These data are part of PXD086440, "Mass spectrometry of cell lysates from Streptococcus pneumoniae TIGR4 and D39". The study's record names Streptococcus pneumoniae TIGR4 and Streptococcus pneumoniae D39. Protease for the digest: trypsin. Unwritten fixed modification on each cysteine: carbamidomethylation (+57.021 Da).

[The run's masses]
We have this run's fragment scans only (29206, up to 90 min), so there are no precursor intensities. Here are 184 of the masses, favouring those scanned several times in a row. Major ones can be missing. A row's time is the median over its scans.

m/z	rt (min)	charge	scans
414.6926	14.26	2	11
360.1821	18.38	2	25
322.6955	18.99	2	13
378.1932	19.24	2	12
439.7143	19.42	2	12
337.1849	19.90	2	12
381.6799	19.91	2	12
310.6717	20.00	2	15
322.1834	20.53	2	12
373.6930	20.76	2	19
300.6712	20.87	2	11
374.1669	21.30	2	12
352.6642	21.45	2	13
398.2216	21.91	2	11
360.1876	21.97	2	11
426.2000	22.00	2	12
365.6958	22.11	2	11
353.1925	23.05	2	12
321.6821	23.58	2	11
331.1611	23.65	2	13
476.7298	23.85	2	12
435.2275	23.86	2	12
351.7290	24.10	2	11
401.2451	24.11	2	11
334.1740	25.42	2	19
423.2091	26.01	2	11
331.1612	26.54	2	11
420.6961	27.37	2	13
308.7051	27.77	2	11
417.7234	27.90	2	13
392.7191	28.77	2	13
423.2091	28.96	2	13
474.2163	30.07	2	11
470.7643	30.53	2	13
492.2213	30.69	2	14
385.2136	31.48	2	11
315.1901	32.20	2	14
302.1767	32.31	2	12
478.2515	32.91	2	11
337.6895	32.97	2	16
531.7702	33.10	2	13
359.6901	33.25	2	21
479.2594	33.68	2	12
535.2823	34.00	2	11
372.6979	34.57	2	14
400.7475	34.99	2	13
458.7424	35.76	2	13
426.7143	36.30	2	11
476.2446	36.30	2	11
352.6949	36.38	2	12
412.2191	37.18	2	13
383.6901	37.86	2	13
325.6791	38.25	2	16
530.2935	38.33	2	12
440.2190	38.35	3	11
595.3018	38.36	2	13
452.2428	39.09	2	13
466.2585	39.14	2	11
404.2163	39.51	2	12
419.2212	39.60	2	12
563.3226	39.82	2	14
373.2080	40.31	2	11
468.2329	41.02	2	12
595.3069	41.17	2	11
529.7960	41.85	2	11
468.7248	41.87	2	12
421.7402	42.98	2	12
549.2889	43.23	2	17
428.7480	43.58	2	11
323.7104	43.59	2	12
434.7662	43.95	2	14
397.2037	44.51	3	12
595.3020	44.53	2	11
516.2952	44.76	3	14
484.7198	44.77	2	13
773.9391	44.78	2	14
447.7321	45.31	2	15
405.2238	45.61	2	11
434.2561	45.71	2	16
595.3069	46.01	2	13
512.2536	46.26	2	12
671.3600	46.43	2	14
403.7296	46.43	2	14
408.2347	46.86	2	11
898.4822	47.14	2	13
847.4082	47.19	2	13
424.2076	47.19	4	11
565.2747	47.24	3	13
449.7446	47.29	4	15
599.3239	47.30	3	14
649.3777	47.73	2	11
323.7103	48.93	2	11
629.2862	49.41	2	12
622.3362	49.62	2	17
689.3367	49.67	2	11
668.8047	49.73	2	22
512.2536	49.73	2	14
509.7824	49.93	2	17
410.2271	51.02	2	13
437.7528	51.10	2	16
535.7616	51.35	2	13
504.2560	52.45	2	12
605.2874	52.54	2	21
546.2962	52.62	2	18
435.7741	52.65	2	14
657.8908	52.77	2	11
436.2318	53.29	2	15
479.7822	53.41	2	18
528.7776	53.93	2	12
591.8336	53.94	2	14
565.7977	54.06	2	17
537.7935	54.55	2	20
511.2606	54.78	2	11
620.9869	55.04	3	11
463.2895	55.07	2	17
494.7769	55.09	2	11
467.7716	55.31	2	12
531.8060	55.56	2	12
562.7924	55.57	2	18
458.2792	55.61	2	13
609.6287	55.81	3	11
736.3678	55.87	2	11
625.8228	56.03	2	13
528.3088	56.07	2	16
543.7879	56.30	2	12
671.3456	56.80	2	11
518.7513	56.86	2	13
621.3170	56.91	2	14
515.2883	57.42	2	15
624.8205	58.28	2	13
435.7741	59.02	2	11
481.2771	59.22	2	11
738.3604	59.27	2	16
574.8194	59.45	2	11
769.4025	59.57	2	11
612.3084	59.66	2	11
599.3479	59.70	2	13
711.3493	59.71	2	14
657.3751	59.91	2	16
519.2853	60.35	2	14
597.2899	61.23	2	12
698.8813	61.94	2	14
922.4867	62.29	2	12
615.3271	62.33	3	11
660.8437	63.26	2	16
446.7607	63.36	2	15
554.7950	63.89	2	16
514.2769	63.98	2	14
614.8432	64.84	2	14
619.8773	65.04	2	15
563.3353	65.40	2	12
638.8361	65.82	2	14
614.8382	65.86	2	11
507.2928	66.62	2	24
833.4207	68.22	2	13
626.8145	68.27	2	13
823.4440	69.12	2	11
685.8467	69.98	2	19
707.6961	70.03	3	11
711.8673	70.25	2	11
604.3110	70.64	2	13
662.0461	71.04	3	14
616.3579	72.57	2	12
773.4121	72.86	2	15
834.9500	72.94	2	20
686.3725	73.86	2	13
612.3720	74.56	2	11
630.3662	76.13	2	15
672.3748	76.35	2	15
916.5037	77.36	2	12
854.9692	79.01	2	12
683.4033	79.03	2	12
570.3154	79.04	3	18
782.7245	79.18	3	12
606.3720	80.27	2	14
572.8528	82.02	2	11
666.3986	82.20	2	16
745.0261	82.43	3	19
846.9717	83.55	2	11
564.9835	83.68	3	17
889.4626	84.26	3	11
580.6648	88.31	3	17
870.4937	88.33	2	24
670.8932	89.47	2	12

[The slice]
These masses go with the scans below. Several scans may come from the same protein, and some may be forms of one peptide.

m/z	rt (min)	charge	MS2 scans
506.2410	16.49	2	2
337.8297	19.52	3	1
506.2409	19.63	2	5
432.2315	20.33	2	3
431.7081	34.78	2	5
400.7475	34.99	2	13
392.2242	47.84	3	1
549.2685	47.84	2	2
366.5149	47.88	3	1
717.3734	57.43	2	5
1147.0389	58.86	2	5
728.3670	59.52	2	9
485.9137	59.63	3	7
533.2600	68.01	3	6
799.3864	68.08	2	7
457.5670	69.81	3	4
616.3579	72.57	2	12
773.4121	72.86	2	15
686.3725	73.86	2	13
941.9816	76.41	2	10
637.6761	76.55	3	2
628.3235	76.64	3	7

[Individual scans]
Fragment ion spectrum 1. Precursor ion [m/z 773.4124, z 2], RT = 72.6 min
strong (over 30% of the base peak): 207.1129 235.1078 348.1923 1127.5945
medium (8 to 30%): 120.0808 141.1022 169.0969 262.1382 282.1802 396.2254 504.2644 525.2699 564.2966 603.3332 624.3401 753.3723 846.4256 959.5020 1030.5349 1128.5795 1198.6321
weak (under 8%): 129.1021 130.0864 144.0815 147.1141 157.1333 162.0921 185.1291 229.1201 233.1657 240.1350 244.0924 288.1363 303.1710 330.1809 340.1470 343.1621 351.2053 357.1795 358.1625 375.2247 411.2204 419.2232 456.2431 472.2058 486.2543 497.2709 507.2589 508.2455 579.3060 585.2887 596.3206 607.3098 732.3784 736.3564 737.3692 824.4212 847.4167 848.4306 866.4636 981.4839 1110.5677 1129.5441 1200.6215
Assignments: 147.1141 [y1 +K], 262.1382 [y2 +D], 375.2247 [y3 +I], 504.2644 [y4 +E], 603.3332 [y5 +V], 732.3784 [y6 +E], 846.4256 [y7 +N], 959.5020 [y8 +L], 1030.5349 [y9 +A], 1127.5945 [y10 +P], 564.2966 [y10++], 1198.6321 [y11 +A], 235.1078 [b2 +SF], 348.1923 [b3 +I], 419.2232 [b4 +A], 129.1021 [y1-H2O], 130.0864 [y1-NH3], 486.2543 [y4-H2O], 507.2589 [y9-NH3++], 1110.5677 [y10-NH3], 330.1809 [b3-H2O], 207.1129 [a2], 141.1022 [internal AP-CO], 157.1333 [internal IA-CO], 169.0969 [internal AP], 185.1291 [internal IA], 229.1201 [internal EV], 240.1350 [internal APA], 244.0924 [internal NE], 282.1802 [internal IAP], 343.1621 [internal NEV], 357.1795 [internal LNE], 358.1625 [internal EVE], 396.2254 [internal PALN], 456.2431 [internal LNEV], 472.2058 [internal NEVE], 525.2699 [internal PALNE], 120.0808 [Imm-F]
Candidate: SFIAPALNEVEIDK
Reliability: 99%
Protein: Pyruvate oxidase (spxB, Q54970)

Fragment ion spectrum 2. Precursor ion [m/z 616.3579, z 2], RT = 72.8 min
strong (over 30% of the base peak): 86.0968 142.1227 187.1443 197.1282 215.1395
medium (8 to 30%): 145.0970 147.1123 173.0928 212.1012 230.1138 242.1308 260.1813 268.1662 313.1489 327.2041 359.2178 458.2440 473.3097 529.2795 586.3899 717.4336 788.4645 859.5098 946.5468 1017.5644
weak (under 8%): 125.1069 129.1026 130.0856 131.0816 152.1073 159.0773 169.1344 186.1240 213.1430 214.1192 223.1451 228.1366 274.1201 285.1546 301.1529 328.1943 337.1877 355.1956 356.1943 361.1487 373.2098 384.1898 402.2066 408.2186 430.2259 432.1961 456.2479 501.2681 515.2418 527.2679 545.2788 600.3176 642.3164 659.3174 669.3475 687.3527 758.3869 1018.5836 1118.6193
Assignments: 147.1123 [y1 +K], 473.3097 [y4 +NVL], 586.3899 [y5 +L], 717.4336 [y6 +M], 359.2178 [y6++], 788.4645 [y7 +A], 859.5098 [y8 +A], 946.5468 [y9 +S], 1017.5644 [y10 +A], 1118.6193 [y11 +T], 215.1395 [b2 +IT], 373.2098 [b4 +AS], 129.1026 [y1-H2O], 130.0856 [y1-NH3], 197.1282 [b2-H2O], 268.1662 [b3-H2O], 355.1956 [b4-H2O], 187.1443 [a2], 131.0816 [internal AS-CO], 145.0970 [internal TA-CO], 159.0773 [internal AS], 173.0928 [internal TA], 186.1240 [internal NV-CO], 212.1012 [internal ASA-H2O], 214.1192 [internal NV], 230.1138 [internal ASA], 274.1201 [internal AAM], 301.1529 [internal ASAA], 327.2041 [internal LNV], 458.2440 [internal MLNV], 86.0968 [Imm-L/I]
Candidate: ITASAAMLNVLK
Reliability: 99%
Protein: Pyruvate oxidase (spxB, Q54970)

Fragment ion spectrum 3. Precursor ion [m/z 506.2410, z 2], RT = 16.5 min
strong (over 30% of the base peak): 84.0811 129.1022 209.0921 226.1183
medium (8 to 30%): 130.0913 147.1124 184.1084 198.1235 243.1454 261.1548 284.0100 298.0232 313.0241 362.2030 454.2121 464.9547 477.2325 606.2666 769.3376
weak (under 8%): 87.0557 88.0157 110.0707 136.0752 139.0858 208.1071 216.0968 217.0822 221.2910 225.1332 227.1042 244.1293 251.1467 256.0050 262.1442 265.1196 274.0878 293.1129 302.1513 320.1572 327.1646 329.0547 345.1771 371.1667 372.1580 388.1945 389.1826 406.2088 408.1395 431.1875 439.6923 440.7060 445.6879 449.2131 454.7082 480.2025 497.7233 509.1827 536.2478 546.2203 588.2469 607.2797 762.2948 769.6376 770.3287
Assignments: 147.1124 [y1 +K], 261.1548 [y2 +N], 362.2030 [y3 +T], 477.2325 [y4 +D], 606.2666 [y5 +E], 769.3376 [y6 +Y], 449.2131 [y7++ +K], 243.1454 [b2 +NK], 406.2088 [b3 +Y], 129.1022 [y1-H2O], 244.1293 [y2-NH3], 345.1771 [y3-NH3], 440.7060 [y7-NH3++], 225.1332 [b2-H2O], 226.1183 [b2-NH3], 388.1945 [b3-H2O], 389.1826 [b3-NH3], 87.0557 [a1], 497.7233 [precursor-NH3++], 408.1395 [internal YED], 84.0811 [Imm-K-NH3], 136.0752 [Imm-Y]
Candidate: NKYEDTNK
Reliability: 99%
Protein: Pyruvate oxidase (spxB, Q54970)

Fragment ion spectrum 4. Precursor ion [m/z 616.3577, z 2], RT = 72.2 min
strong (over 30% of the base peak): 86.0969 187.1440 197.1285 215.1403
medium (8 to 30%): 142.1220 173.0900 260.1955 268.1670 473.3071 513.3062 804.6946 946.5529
The same precursor as scan 2. The peaks in common include that scan's b2, y4 and y9.
Assignments: 260.1955 [y2 +LK], 473.3071 [y4 +NV], 946.5529 [y9], 215.1403 [b2 +IT], 197.1285 [b2-H2O], 268.1670 [b3-H2O], 187.1440 [a2], 86.0969 [Imm-L/I]
Candidate: ITASAAMLNVLK
Reliability: 90%
Protein: Pyruvate oxidase (spxB, Q54970)

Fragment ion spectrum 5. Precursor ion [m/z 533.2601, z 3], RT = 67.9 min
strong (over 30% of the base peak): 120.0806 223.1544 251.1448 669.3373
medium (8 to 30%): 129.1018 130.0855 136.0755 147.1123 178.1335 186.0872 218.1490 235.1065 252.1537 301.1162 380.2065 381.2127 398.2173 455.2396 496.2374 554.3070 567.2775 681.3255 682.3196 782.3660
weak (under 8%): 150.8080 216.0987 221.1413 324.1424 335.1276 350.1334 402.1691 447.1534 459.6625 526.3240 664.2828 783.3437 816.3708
Assignments: 147.1123 [y1 +K], 218.1490 [y2 +A], 381.2127 [y3 +Y], 496.2374 [y4 +D], 567.2775 [y5 +A], 681.3255 [y6 +N], 782.3660 [y7 +T], 398.2173 [b3 +HLF], 455.2396 [b4 +G], 554.3070 [b5 +V], 669.3373 [b6 +D], 129.1018 [y1-H2O], 130.0855 [y1-NH3], 380.2065 [b3-H2O], 223.1544 [a2], 186.0872 [internal NA], 216.0987 [internal TN], 235.1065 [internal YA], 301.1162 [internal NAD], 350.1334 [internal ADY], 120.0806 [Imm-F], 136.0755 [Imm-Y]
Candidate: HLFGVDFTNADYAK
Reliability: 99%
Protein: Pyruvate oxidase (spxB, Q54970)

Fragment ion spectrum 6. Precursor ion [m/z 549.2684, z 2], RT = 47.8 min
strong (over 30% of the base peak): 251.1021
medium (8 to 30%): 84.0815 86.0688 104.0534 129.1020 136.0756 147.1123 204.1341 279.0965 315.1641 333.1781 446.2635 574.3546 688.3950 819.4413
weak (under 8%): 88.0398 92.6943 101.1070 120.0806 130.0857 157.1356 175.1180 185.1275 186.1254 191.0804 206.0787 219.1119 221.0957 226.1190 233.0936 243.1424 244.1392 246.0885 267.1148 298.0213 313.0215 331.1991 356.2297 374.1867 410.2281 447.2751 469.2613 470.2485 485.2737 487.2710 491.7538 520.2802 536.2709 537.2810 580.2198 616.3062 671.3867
Assignments: 147.1123 [y1 +K], 204.1341 [y2 +G], 333.1781 [y3 +E], 446.2635 [y4 +L], 574.3546 [y5 +K], 688.3950 [y6 +N], 819.4413 [y7 +M], 410.2281 [y7++], 491.7538 [y8++ +Y], 279.0965 [b2 +DY], 129.1020 [y1-H2O], 130.0857 [y1-NH3], 186.1254 [y2-H2O], 315.1641 [y3-H2O], 88.0398 [a1], 251.1021 [a2], 243.1424 [internal NK], 246.0885 [internal MN], 356.2297 [internal NKL], 374.1867 [internal MNK], 485.2737 [internal NKLE], 487.2710 [internal MNKL], 84.0815 [Imm-K-NH3], 101.1070 [Imm-K], 104.0534 [Imm-M], 136.0756 [Imm-Y]
Candidate: DYMNKLEGK
Reliability: 99%
Protein: Pyruvate oxidase (spxB, Q54970)

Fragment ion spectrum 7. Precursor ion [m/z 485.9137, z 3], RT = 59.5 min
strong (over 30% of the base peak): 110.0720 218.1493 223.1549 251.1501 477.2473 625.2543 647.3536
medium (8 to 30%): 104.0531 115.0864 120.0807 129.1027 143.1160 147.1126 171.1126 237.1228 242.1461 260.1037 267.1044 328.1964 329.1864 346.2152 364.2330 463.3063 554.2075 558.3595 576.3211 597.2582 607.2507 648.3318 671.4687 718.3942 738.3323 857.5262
Assignments: 147.1126 [y1 +K], 218.1493 [y2 +A], 346.2152 [y3 +Q], 477.2473 [y4 +M], 576.3211 [y5 +V], 647.3536 [y6 +A], 718.3942 [y7 +A], 267.1044 [b2 +HE], 625.2543 [b6], 738.3323 [b7 +L], 129.1027 [y1-H2O], 328.1964 [y3-H2O], 329.1864 [y3-NH3], 607.2507 [b6-H2O], 597.2582 [a6], 143.1160 [internal AV-CO], 171.1126 [internal AV], 260.1037 [internal MQ], 104.0531 [Imm-M], 110.0720 [Imm-H]
Candidate: HEETGALAAVMQAK
Reliability: 99%
Protein: Pyruvate oxidase (spxB, Q54970)

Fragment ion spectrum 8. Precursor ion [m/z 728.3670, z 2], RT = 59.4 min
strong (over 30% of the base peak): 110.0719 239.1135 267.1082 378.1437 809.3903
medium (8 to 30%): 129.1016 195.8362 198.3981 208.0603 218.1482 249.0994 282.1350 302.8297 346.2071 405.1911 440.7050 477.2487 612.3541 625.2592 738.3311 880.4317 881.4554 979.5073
Same neutral mass as scan 7, in a different charge state and at about the same time. The peaks in common include that scan's b2, b6, b7, y2, y3 and y4.
Assignments: 218.1482 [y2 +AK], 346.2071 [y3 +Q], 477.2487 [y4 +M], 267.1082 [b2 +HE], 625.2592 [b6], 738.3311 [b7 +L], 809.3903 [b8 +A], 405.1911 [b8++], 880.4317 [b9 +A], 440.7050 [b9++], 129.1016 [y1-H2O], 249.0994 [b2-H2O], 378.1437 [b3-H2O], 239.1135 [a2], 110.0719 [Imm-H]
Candidate: HEETGALAAVMQAK
Reliability: 99%
Protein: Pyruvate oxidase (spxB, Q54970)

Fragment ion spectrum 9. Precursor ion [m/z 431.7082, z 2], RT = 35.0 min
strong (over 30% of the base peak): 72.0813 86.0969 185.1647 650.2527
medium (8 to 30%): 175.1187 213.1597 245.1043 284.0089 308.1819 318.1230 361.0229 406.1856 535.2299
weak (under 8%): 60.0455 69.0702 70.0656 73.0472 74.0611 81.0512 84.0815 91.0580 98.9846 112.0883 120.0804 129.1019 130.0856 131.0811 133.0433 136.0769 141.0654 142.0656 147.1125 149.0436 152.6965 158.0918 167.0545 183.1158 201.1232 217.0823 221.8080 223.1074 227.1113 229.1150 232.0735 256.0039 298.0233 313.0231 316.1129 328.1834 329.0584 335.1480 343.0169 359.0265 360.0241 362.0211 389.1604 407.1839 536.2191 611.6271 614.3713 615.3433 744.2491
Assignments: 175.1187 [y1 +R], 335.1480 [y2 +C], 406.1856 [y3 +A], 535.2299 [y4 +E], 650.2527 [y5 +D], 213.1597 [b2 +VI], 328.1834 [b3 +D], 158.0918 [y1-NH3], 318.1230 [y2-NH3], 389.1604 [y3-NH3], 185.1647 [a2], 232.0735 [internal AC], 316.1129 [internal DEA], 72.0813 [Imm-V], 86.0969 [Imm-L/I], 133.0433 [Imm-C(cam)]
Candidate: VIDEACR
Reliability: 99%
Protein: Pyruvate oxidase (spxB, Q54970)

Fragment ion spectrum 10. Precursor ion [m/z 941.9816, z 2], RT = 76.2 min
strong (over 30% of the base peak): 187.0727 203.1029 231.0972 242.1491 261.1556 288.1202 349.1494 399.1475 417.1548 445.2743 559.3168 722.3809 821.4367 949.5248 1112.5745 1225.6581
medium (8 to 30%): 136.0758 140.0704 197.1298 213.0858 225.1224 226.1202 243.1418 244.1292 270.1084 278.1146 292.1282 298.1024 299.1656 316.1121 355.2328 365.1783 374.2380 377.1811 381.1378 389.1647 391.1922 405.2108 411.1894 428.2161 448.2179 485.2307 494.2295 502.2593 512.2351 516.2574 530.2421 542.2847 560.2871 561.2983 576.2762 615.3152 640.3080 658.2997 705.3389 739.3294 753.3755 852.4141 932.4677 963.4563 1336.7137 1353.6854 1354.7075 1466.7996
Assignments: 261.1556 [y2 +NK], 374.2380 [y3 +I], 445.2743 [y4 +A], 559.3168 [y5 +N], 722.3809 [y6 +Y], 821.4367 [y7 +V], 949.5248 [y8 +Q], 1112.5745 [y9 +Y], 1225.6581 [y10 +L], 1466.7996 [y12 +LQ], 231.0972 [b2 +TE], 288.1202 [b3 +G], 417.1548 [b4 +E], 530.2421 [b5 +L], 658.2997 [b6 +Q], 244.1292 [y2-NH3], 542.2847 [y5-NH3], 932.4677 [y8-NH3], 1336.7137 [y11-NH3], 213.0858 [b2-H2O], 270.1084 [b3-H2O], 399.1475 [b4-H2O], 512.2351 [b5-H2O], 753.3755 [b7-H2O], 203.1029 [a2], 389.1647 [a4], 187.0727 [internal EG], 242.1491 [internal LQ], 278.1146 [internal YN], 292.1282 [internal YQ], 298.1024 [internal EGE-H2O], 316.1121 [internal EGE], 349.1494 [internal YNA], 355.2328 [internal LQL], 377.1811 [internal VYN], 405.2108 [internal QLY], 428.2161 [internal GELQ], 448.2179 [internal VYNA], 136.0758 [Imm-Y]
Candidate: TEGELQLYQVYNAINK
Reliability: 99%
Protein: Pyruvate oxidase (spxB, Q54970)

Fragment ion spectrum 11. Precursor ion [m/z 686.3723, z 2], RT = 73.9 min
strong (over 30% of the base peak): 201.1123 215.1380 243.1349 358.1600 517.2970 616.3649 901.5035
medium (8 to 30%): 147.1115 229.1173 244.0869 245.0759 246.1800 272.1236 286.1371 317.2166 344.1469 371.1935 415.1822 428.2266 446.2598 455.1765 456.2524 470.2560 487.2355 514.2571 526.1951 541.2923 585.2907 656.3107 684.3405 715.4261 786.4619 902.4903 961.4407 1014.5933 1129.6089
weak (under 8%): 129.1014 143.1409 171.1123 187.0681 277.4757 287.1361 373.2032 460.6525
Assignments: 147.1115 [y1 +K], 246.1800 [y2 +V], 317.2166 [y3 +A], 446.2598 [y4 +E], 517.2970 [y5 +A], 616.3649 [y6 +V], 715.4261 [y7 +V], 786.4619 [y8 +A], 901.5035 [y9 +D], 1014.5933 [y10 +I], 1129.6089 [y11 +D], 243.1349 [b2 +IE], 358.1600 [b3 +D], 129.1014 [y1-H2O], 215.1380 [a2], 171.1123 [internal AV], 229.1173 [internal DI], 245.0759 [internal ED], 272.1236 [internal AEA], 286.1371 [internal DAV], 344.1469 [internal DID], 371.1935 [internal VAEA], 415.1822 [internal DIDA]
Candidate: IEDIDAVVAEAVK
Reliability: 99%
Protein: Pyruvate oxidase (spxB, Q54970)

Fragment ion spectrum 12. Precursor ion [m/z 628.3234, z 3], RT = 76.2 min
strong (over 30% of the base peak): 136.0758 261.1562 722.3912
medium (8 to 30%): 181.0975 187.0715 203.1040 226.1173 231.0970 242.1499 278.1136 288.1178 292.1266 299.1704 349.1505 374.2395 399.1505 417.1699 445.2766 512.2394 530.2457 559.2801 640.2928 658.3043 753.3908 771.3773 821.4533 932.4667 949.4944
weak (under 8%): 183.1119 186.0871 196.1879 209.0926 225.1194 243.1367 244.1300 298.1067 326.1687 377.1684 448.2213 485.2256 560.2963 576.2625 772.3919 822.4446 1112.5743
The same neutral mass as scan 10, in a different charge state and at about the same time. The peaks in common include that scan's b5, b6, y2, y3, y4, y6, y7 and y9.
Assignments: 261.1562 [y2 +NK], 374.2395 [y3 +I], 445.2766 [y4 +A], 722.3912 [y6 +YN], 821.4533 [y7 +V], 1112.5743 [y9 +YQ], 231.0970 [b2 +TE], 288.1178 [b3 +G], 530.2457 [b5 +EL], 658.3043 [b6 +Q], 244.1300 [y2-NH3], 399.1505 [b4-H2O], 512.2394 [b5-H2O], 640.2928 [b6-H2O], 203.1040 [a2], 186.0871 [internal NA], 187.0715 [internal EG], 242.1499 [internal LQ], 278.1136 [internal YN], 292.1266 [internal YQ], 299.1704 [internal NAI], 349.1505 [internal YNA], 448.2213 [internal VYNA], 136.0758 [Imm-Y]
Candidate: TEGELQLYQVYNAINK
Reliability: 99%
Protein: Pyruvate oxidase (spxB, Q54970)

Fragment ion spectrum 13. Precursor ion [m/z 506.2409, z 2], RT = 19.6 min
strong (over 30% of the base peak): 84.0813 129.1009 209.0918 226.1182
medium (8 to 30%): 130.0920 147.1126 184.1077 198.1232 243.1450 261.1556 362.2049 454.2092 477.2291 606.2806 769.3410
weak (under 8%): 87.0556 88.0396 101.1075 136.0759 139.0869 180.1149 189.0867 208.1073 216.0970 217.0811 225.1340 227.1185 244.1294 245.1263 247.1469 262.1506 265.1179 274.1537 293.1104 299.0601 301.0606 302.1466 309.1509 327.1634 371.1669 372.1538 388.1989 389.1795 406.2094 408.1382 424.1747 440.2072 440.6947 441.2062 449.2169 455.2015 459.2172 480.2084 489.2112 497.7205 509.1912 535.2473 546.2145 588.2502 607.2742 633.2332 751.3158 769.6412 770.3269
The same precursor as scan 3, but 3 min later. The peaks in common include that scan's b3, y1, y2, y3, y4, y5, y6 and y7++.
Assignments: 147.1126 [y1 +K], 261.1556 [y2 +N], 362.2049 [y3 +T], 477.2291 [y4 +D], 606.2806 [y5 +E], 769.3410 [y6 +Y], 449.2169 [y7++ +K], 243.1450 [b2 +NK], 406.2094 [b3 +Y], 535.2473 [b4 +E], 751.3158 [b6 +DT], 129.1009 [y1-H2O], 244.1294 [y2-NH3], 459.2172 [y4-H2O], 440.2072 [y7-H2O++], 225.1340 [b2-H2O], 226.1182 [b2-NH3], 388.1989 [b3-H2O], 389.1795 [b3-NH3], 424.1747 [b7-H2O++], 87.0556 [a1], 497.7205 [precursor-NH3++], 408.1382 [internal YED], 509.1912 [internal YEDT], 84.0813 [Imm-K-NH3], 88.0396 [Imm-D], 101.1075 [Imm-K], 136.0759 [Imm-Y]
Candidate: NKYEDTNK
Reliability: 99%
Protein: Pyruvate oxidase (spxB, Q54970)

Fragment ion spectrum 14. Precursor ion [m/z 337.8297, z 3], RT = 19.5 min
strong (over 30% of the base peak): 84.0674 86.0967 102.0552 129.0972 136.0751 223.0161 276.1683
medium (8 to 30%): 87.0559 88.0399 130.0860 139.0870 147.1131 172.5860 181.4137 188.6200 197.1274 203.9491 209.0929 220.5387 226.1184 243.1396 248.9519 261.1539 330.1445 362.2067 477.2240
The same neutral mass as scan 13, in a different charge state and at about the same time. Recurring here: that scan's y1, y2, y3 and y4.
Assignments: 147.1131 [y1 +K], 261.1539 [y2 +N], 362.2067 [y3 +T], 477.2240 [y4 +D], 130.0860 [y1-NH3], 226.1184 [b2-NH3], 87.0559 [a1], 88.0399 [Imm-D], 102.0552 [Imm-E], 136.0751 [Imm-Y]
Candidate: NKYEDTNK
Reliability: 98%
Protein: Pyruvate oxidase (spxB, Q54970)

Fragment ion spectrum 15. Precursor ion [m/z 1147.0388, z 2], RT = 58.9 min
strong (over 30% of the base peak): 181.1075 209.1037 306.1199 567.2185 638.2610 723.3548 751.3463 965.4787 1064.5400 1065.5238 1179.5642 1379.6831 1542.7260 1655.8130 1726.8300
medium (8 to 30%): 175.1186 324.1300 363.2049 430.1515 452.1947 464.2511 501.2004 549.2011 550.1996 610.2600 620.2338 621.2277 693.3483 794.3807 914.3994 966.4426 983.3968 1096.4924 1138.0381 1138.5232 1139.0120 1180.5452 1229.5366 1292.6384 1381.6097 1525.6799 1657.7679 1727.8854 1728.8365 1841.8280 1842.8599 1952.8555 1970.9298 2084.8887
Assignments: 175.1186 [y1 +R], 363.2049 [y3 +ST], 464.2511 [y4 +T], 693.3483 [y6 +TQ], 965.4787 [y9 +GNT], 1064.5400 [y10 +V], 1179.5642 [y11 +D], 1292.6384 [y12 +I], 1379.6831 [y13 +S], 1542.7260 [y14 +Y], 1655.8130 [y15 +I], 1726.8300 [y16 +A], 209.1037 [b2 +HA], 324.1300 [b3 +D], 452.1947 [b4 +Q], 567.2185 [b5 +D], 638.2610 [b6 +A], 751.3463 [b7 +I], 914.3994 [b8 +Y], 1229.5366 [b11 +SID], 306.1199 [b3-H2O], 549.2011 [b5-H2O], 550.1996 [b5-NH3], 620.2338 [b6-H2O], 621.2277 [b6-NH3], 1096.4924 [b10-H2O], 181.1075 [a2], 610.2600 [a6], 1138.0381 [precursor-H2O++], 1138.5232 [precursor-NH3++]
Candidate: HADQDAIYSIDVGNTTQTSTR
Reliability: 99%
Protein: Pyruvate oxidase (spxB, Q54970)

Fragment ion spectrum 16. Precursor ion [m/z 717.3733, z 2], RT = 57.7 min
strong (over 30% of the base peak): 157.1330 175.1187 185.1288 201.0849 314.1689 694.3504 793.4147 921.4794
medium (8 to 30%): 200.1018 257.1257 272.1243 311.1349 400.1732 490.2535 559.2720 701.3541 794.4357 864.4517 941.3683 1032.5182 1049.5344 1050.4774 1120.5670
Assignments: 175.1187 [y1 +R], 490.2535 [y4 +TVD], 694.3504 [y6 +GF], 793.4147 [y7 +V], 864.4517 [y8 +A], 921.4794 [y9 +G], 1049.5344 [y10 +Q], 1120.5670 [y11 +A], 185.1288 [b2 +IA], 314.1689 [b3 +E], 1032.5182 [y10-NH3], 157.1330 [a2], 200.1018 [internal AQ], 201.0849 [internal AE], 257.1257 [internal AQG], 272.1243 [internal AEA]
Candidate: IAEAQGAVGFTVDR
Reliability: 99%
Protein: Pyruvate oxidase (spxB, Q54970)

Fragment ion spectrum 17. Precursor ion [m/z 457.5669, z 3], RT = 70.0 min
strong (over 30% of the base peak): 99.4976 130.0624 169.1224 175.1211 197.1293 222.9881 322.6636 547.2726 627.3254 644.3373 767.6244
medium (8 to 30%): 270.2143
Assignments: 175.1211 [y1 +R], 547.2726 [y3 +WW], 644.3373 [y4 +P], 322.6636 [y4++]
Candidate: VNPVESTPWWR
Reliability: 90%
Protein: Pyruvate oxidase (spxB, Q54970)

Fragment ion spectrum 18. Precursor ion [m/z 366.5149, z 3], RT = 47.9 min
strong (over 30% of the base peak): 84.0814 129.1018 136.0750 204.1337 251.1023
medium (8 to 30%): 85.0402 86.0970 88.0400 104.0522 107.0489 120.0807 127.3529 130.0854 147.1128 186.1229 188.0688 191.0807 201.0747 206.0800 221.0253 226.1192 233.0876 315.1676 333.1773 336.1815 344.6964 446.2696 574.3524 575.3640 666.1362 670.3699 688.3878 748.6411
Same neutral mass as scan 6, in a different charge state and at about the same time. The peaks in common include scan 6's y1, y2, y3, y4, y5 and y6.
Assignments: 147.1128 [y1 +K], 204.1337 [y2 +G], 333.1773 [y3 +E], 446.2696 [y4 +L], 574.3524 [y5 +K], 688.3878 [y6 +N], 344.6964 [y6++], 129.1018 [y1-H2O], 130.0854 [y1-NH3], 186.1229 [y2-H2O], 315.1676 [y3-H2O], 88.0400 [a1], 251.1023 [a2], 84.0814 [Imm-K-NH3], 86.0970 [Imm-L/I], 104.0522 [Imm-M], 136.0750 [Imm-Y]
Candidate: DYMNKLEGK
Reliability: 99%
Protein: Pyruvate oxidase (spxB, Q54970)

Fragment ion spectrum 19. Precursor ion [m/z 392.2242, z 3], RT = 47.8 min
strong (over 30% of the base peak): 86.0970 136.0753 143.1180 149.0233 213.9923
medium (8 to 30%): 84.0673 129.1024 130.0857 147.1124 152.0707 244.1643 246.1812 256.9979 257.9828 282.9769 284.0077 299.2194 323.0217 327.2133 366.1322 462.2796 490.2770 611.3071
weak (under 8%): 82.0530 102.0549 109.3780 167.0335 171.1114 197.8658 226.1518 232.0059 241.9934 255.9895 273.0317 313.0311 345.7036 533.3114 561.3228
Assignments: 147.1124 [y1 +K], 244.1643 [y2 +P], 327.2133 [b3 +RVA], 490.2770 [b4 +Y], 129.1024 [y1-H2O], 130.0857 [y1-NH3], 299.2194 [a3], 462.2796 [a4], 86.0970 [Imm-L/I], 102.0549 [Imm-E], 136.0753 [Imm-Y]
Candidate: RVAYAEQLPK
Reliability: 99%
Protein: Pyruvate oxidase (spxB, Q54970)

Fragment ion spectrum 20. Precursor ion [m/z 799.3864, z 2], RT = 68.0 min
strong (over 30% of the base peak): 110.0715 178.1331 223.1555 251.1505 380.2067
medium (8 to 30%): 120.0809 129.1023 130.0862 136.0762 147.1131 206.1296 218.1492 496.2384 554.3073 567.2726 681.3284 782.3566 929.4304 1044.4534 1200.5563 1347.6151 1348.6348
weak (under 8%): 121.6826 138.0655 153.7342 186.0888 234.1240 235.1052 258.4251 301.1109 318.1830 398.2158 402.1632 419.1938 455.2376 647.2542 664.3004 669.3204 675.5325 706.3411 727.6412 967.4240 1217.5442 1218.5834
Same neutral mass as scan 5, in a different charge state and at about the same time. Shared peaks include scan 5's b4, b5, y1, y2, y4, y5, y6 and y7.
Assignments: 147.1131 [y1 +K], 218.1492 [y2 +A], 496.2384 [y4 +DY], 567.2726 [y5 +A], 681.3284 [y6 +N], 782.3566 [y7 +T], 929.4304 [y8 +F], 1044.4534 [y9 +D], 1200.5563 [y11 +GV], 1347.6151 [y12 +F], 251.1505 [b2 +HL], 398.2158 [b3 +F], 455.2376 [b4 +G], 554.3073 [b5 +V], 1217.5442 [b11], 129.1023 [y1-H2O], 130.0862 [y1-NH3], 664.3004 [y6-NH3], 380.2067 [b3-H2O], 223.1555 [a2], 235.1052 [internal YA], 301.1109 [internal NAD], 402.1632 [internal TNAD], 419.1938 [internal FGVD], 110.0715 [Imm-H], 120.0809 [Imm-F], 136.0762 [Imm-Y]
Candidate: HLFGVDFTNADYAK
Reliability: 99%
Protein: Pyruvate oxidase (spxB, Q54970)

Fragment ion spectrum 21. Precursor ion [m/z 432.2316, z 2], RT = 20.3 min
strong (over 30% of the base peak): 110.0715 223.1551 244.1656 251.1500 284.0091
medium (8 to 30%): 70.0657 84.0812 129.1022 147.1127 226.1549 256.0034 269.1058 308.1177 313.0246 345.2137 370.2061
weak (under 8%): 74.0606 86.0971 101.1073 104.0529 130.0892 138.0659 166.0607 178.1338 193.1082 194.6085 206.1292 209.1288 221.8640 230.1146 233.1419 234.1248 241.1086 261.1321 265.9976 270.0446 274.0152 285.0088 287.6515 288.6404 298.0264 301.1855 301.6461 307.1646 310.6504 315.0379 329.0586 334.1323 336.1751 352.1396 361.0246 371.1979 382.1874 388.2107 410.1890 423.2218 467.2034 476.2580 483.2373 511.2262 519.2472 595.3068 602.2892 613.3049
Assignments: 147.1127 [y1 +K], 244.1656 [y2 +P], 345.2137 [y3 +T], 476.2580 [y4 +M], 613.3049 [y5 +H], 307.1646 [y5++], 251.1500 [b2 +HL], 388.2107 [b3 +H], 519.2472 [b4 +M], 310.6504 [b5++ +T], 129.1022 [y1-H2O], 226.1549 [y2-H2O], 230.1146 [y4-NH3++], 595.3068 [y5-H2O], 233.1419 [b2-H2O], 602.2892 [b5-H2O], 301.6461 [b5-H2O++], 223.1551 [a2], 423.2218 [precursor-H2O++], 269.1058 [internal HM], 382.1874 [internal LHM], 467.2034 [internal HMTP], 483.2373 [internal LHMT], 70.0657 [Imm-P], 74.0606 [Imm-T], 84.0812 [Imm-K-NH3], 86.0971 [Imm-L/I], 101.1073 [Imm-K], 104.0529 [Imm-M], 110.0715 [Imm-H]
Candidate: HLHMTPK
Reliability: 99%
Protein: Pyruvate oxidase (spxB, Q54970)

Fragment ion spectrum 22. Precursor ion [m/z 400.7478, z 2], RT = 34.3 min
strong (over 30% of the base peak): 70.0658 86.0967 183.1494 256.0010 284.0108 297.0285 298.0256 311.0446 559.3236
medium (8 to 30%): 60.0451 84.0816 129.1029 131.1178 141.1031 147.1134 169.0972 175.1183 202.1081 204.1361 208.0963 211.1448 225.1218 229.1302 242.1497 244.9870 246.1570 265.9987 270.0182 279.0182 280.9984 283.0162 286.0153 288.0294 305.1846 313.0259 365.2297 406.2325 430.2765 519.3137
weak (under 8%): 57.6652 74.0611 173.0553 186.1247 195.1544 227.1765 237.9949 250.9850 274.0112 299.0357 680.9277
Assignments: 147.1134 [y1 +K], 204.1361 [y2 +G], 305.1846 [y3 +T], 406.2325 [y4 +T], 519.3137 [y5 +I], 365.2297 [y7++ +PI], 169.0972 [b2 +AP], 129.1029 [y1-H2O], 186.1247 [y2-H2O], 141.1031 [a2], 70.0658 [Imm-P], 74.0611 [Imm-T], 84.0816 [Imm-K-NH3], 86.0967 [Imm-L/I]
Candidate: APIITTGK
Reliability: 99%
Protein: Pyruvate oxidase (spxB, Q54970)

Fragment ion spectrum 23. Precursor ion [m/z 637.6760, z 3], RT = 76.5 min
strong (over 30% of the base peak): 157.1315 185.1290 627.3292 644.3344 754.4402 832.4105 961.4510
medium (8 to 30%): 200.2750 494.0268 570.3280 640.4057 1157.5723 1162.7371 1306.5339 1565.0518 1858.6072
Assignments: 644.3344 [y4], 832.4105 [y6 +ST], 961.4510 [y7 +E], 1157.5723 [y9 +PV], 185.1290 [b2 +AI], 640.4057 [b6], 754.4402 [b7 +N], 157.1315 [a2]
Candidate: AILDKVNPVESTPWWR
Reliability: 90%
Protein: Pyruvate oxidase (spxB, Q54970)

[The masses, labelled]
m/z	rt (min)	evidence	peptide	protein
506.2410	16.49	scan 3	NKYEDTNK	spxB
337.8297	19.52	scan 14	NKYEDTNK	spxB
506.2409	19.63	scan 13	NKYEDTNK	spxB
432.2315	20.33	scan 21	HLHMTPK	spxB
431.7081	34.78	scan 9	VIDEACR	spxB
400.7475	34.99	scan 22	APIITTGK	spxB
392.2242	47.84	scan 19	RVAYAEQLPK	spxB
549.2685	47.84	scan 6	DYMNKLEGK	spxB
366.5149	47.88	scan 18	DYMNKLEGK	spxB
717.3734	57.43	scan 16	IAEAQGAVGFTVDR	spxB
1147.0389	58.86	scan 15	HADQDAIYSIDVGNTTQTSTR	spxB
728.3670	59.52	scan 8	HEETGALAAVMQAK	spxB
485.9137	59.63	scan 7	HEETGALAAVMQAK	spxB
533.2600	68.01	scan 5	HLFGVDFTNADYAK	spxB
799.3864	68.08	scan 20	HLFGVDFTNADYAK	spxB
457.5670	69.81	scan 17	VNPVESTPWWR	spxB
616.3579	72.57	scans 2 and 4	ITASAAMLNVLK	spxB
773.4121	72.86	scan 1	SFIAPALNEVEIDK	spxB
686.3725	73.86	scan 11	IEDIDAVVAEAVK	spxB
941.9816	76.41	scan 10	TEGELQLYQVYNAINK	spxB
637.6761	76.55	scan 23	AILDKVNPVESTPWWR	spxB
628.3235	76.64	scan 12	TEGELQLYQVYNAINK	spxB

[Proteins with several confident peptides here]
- Scans 1, 2, 3, 4, 5, 6, 7, 8, 9, 10, 11, 12, 13, 14, 15, 16, 17, 18, 19, 20, 21, 22 and 23: 16 peptides of Pyruvate oxidase (spxB, Q54970). These scans cover residues 6-17, 52-65, 133-149, 185-198, 233-240, 326-341, 352-404 and 476-524 of its 591 residues.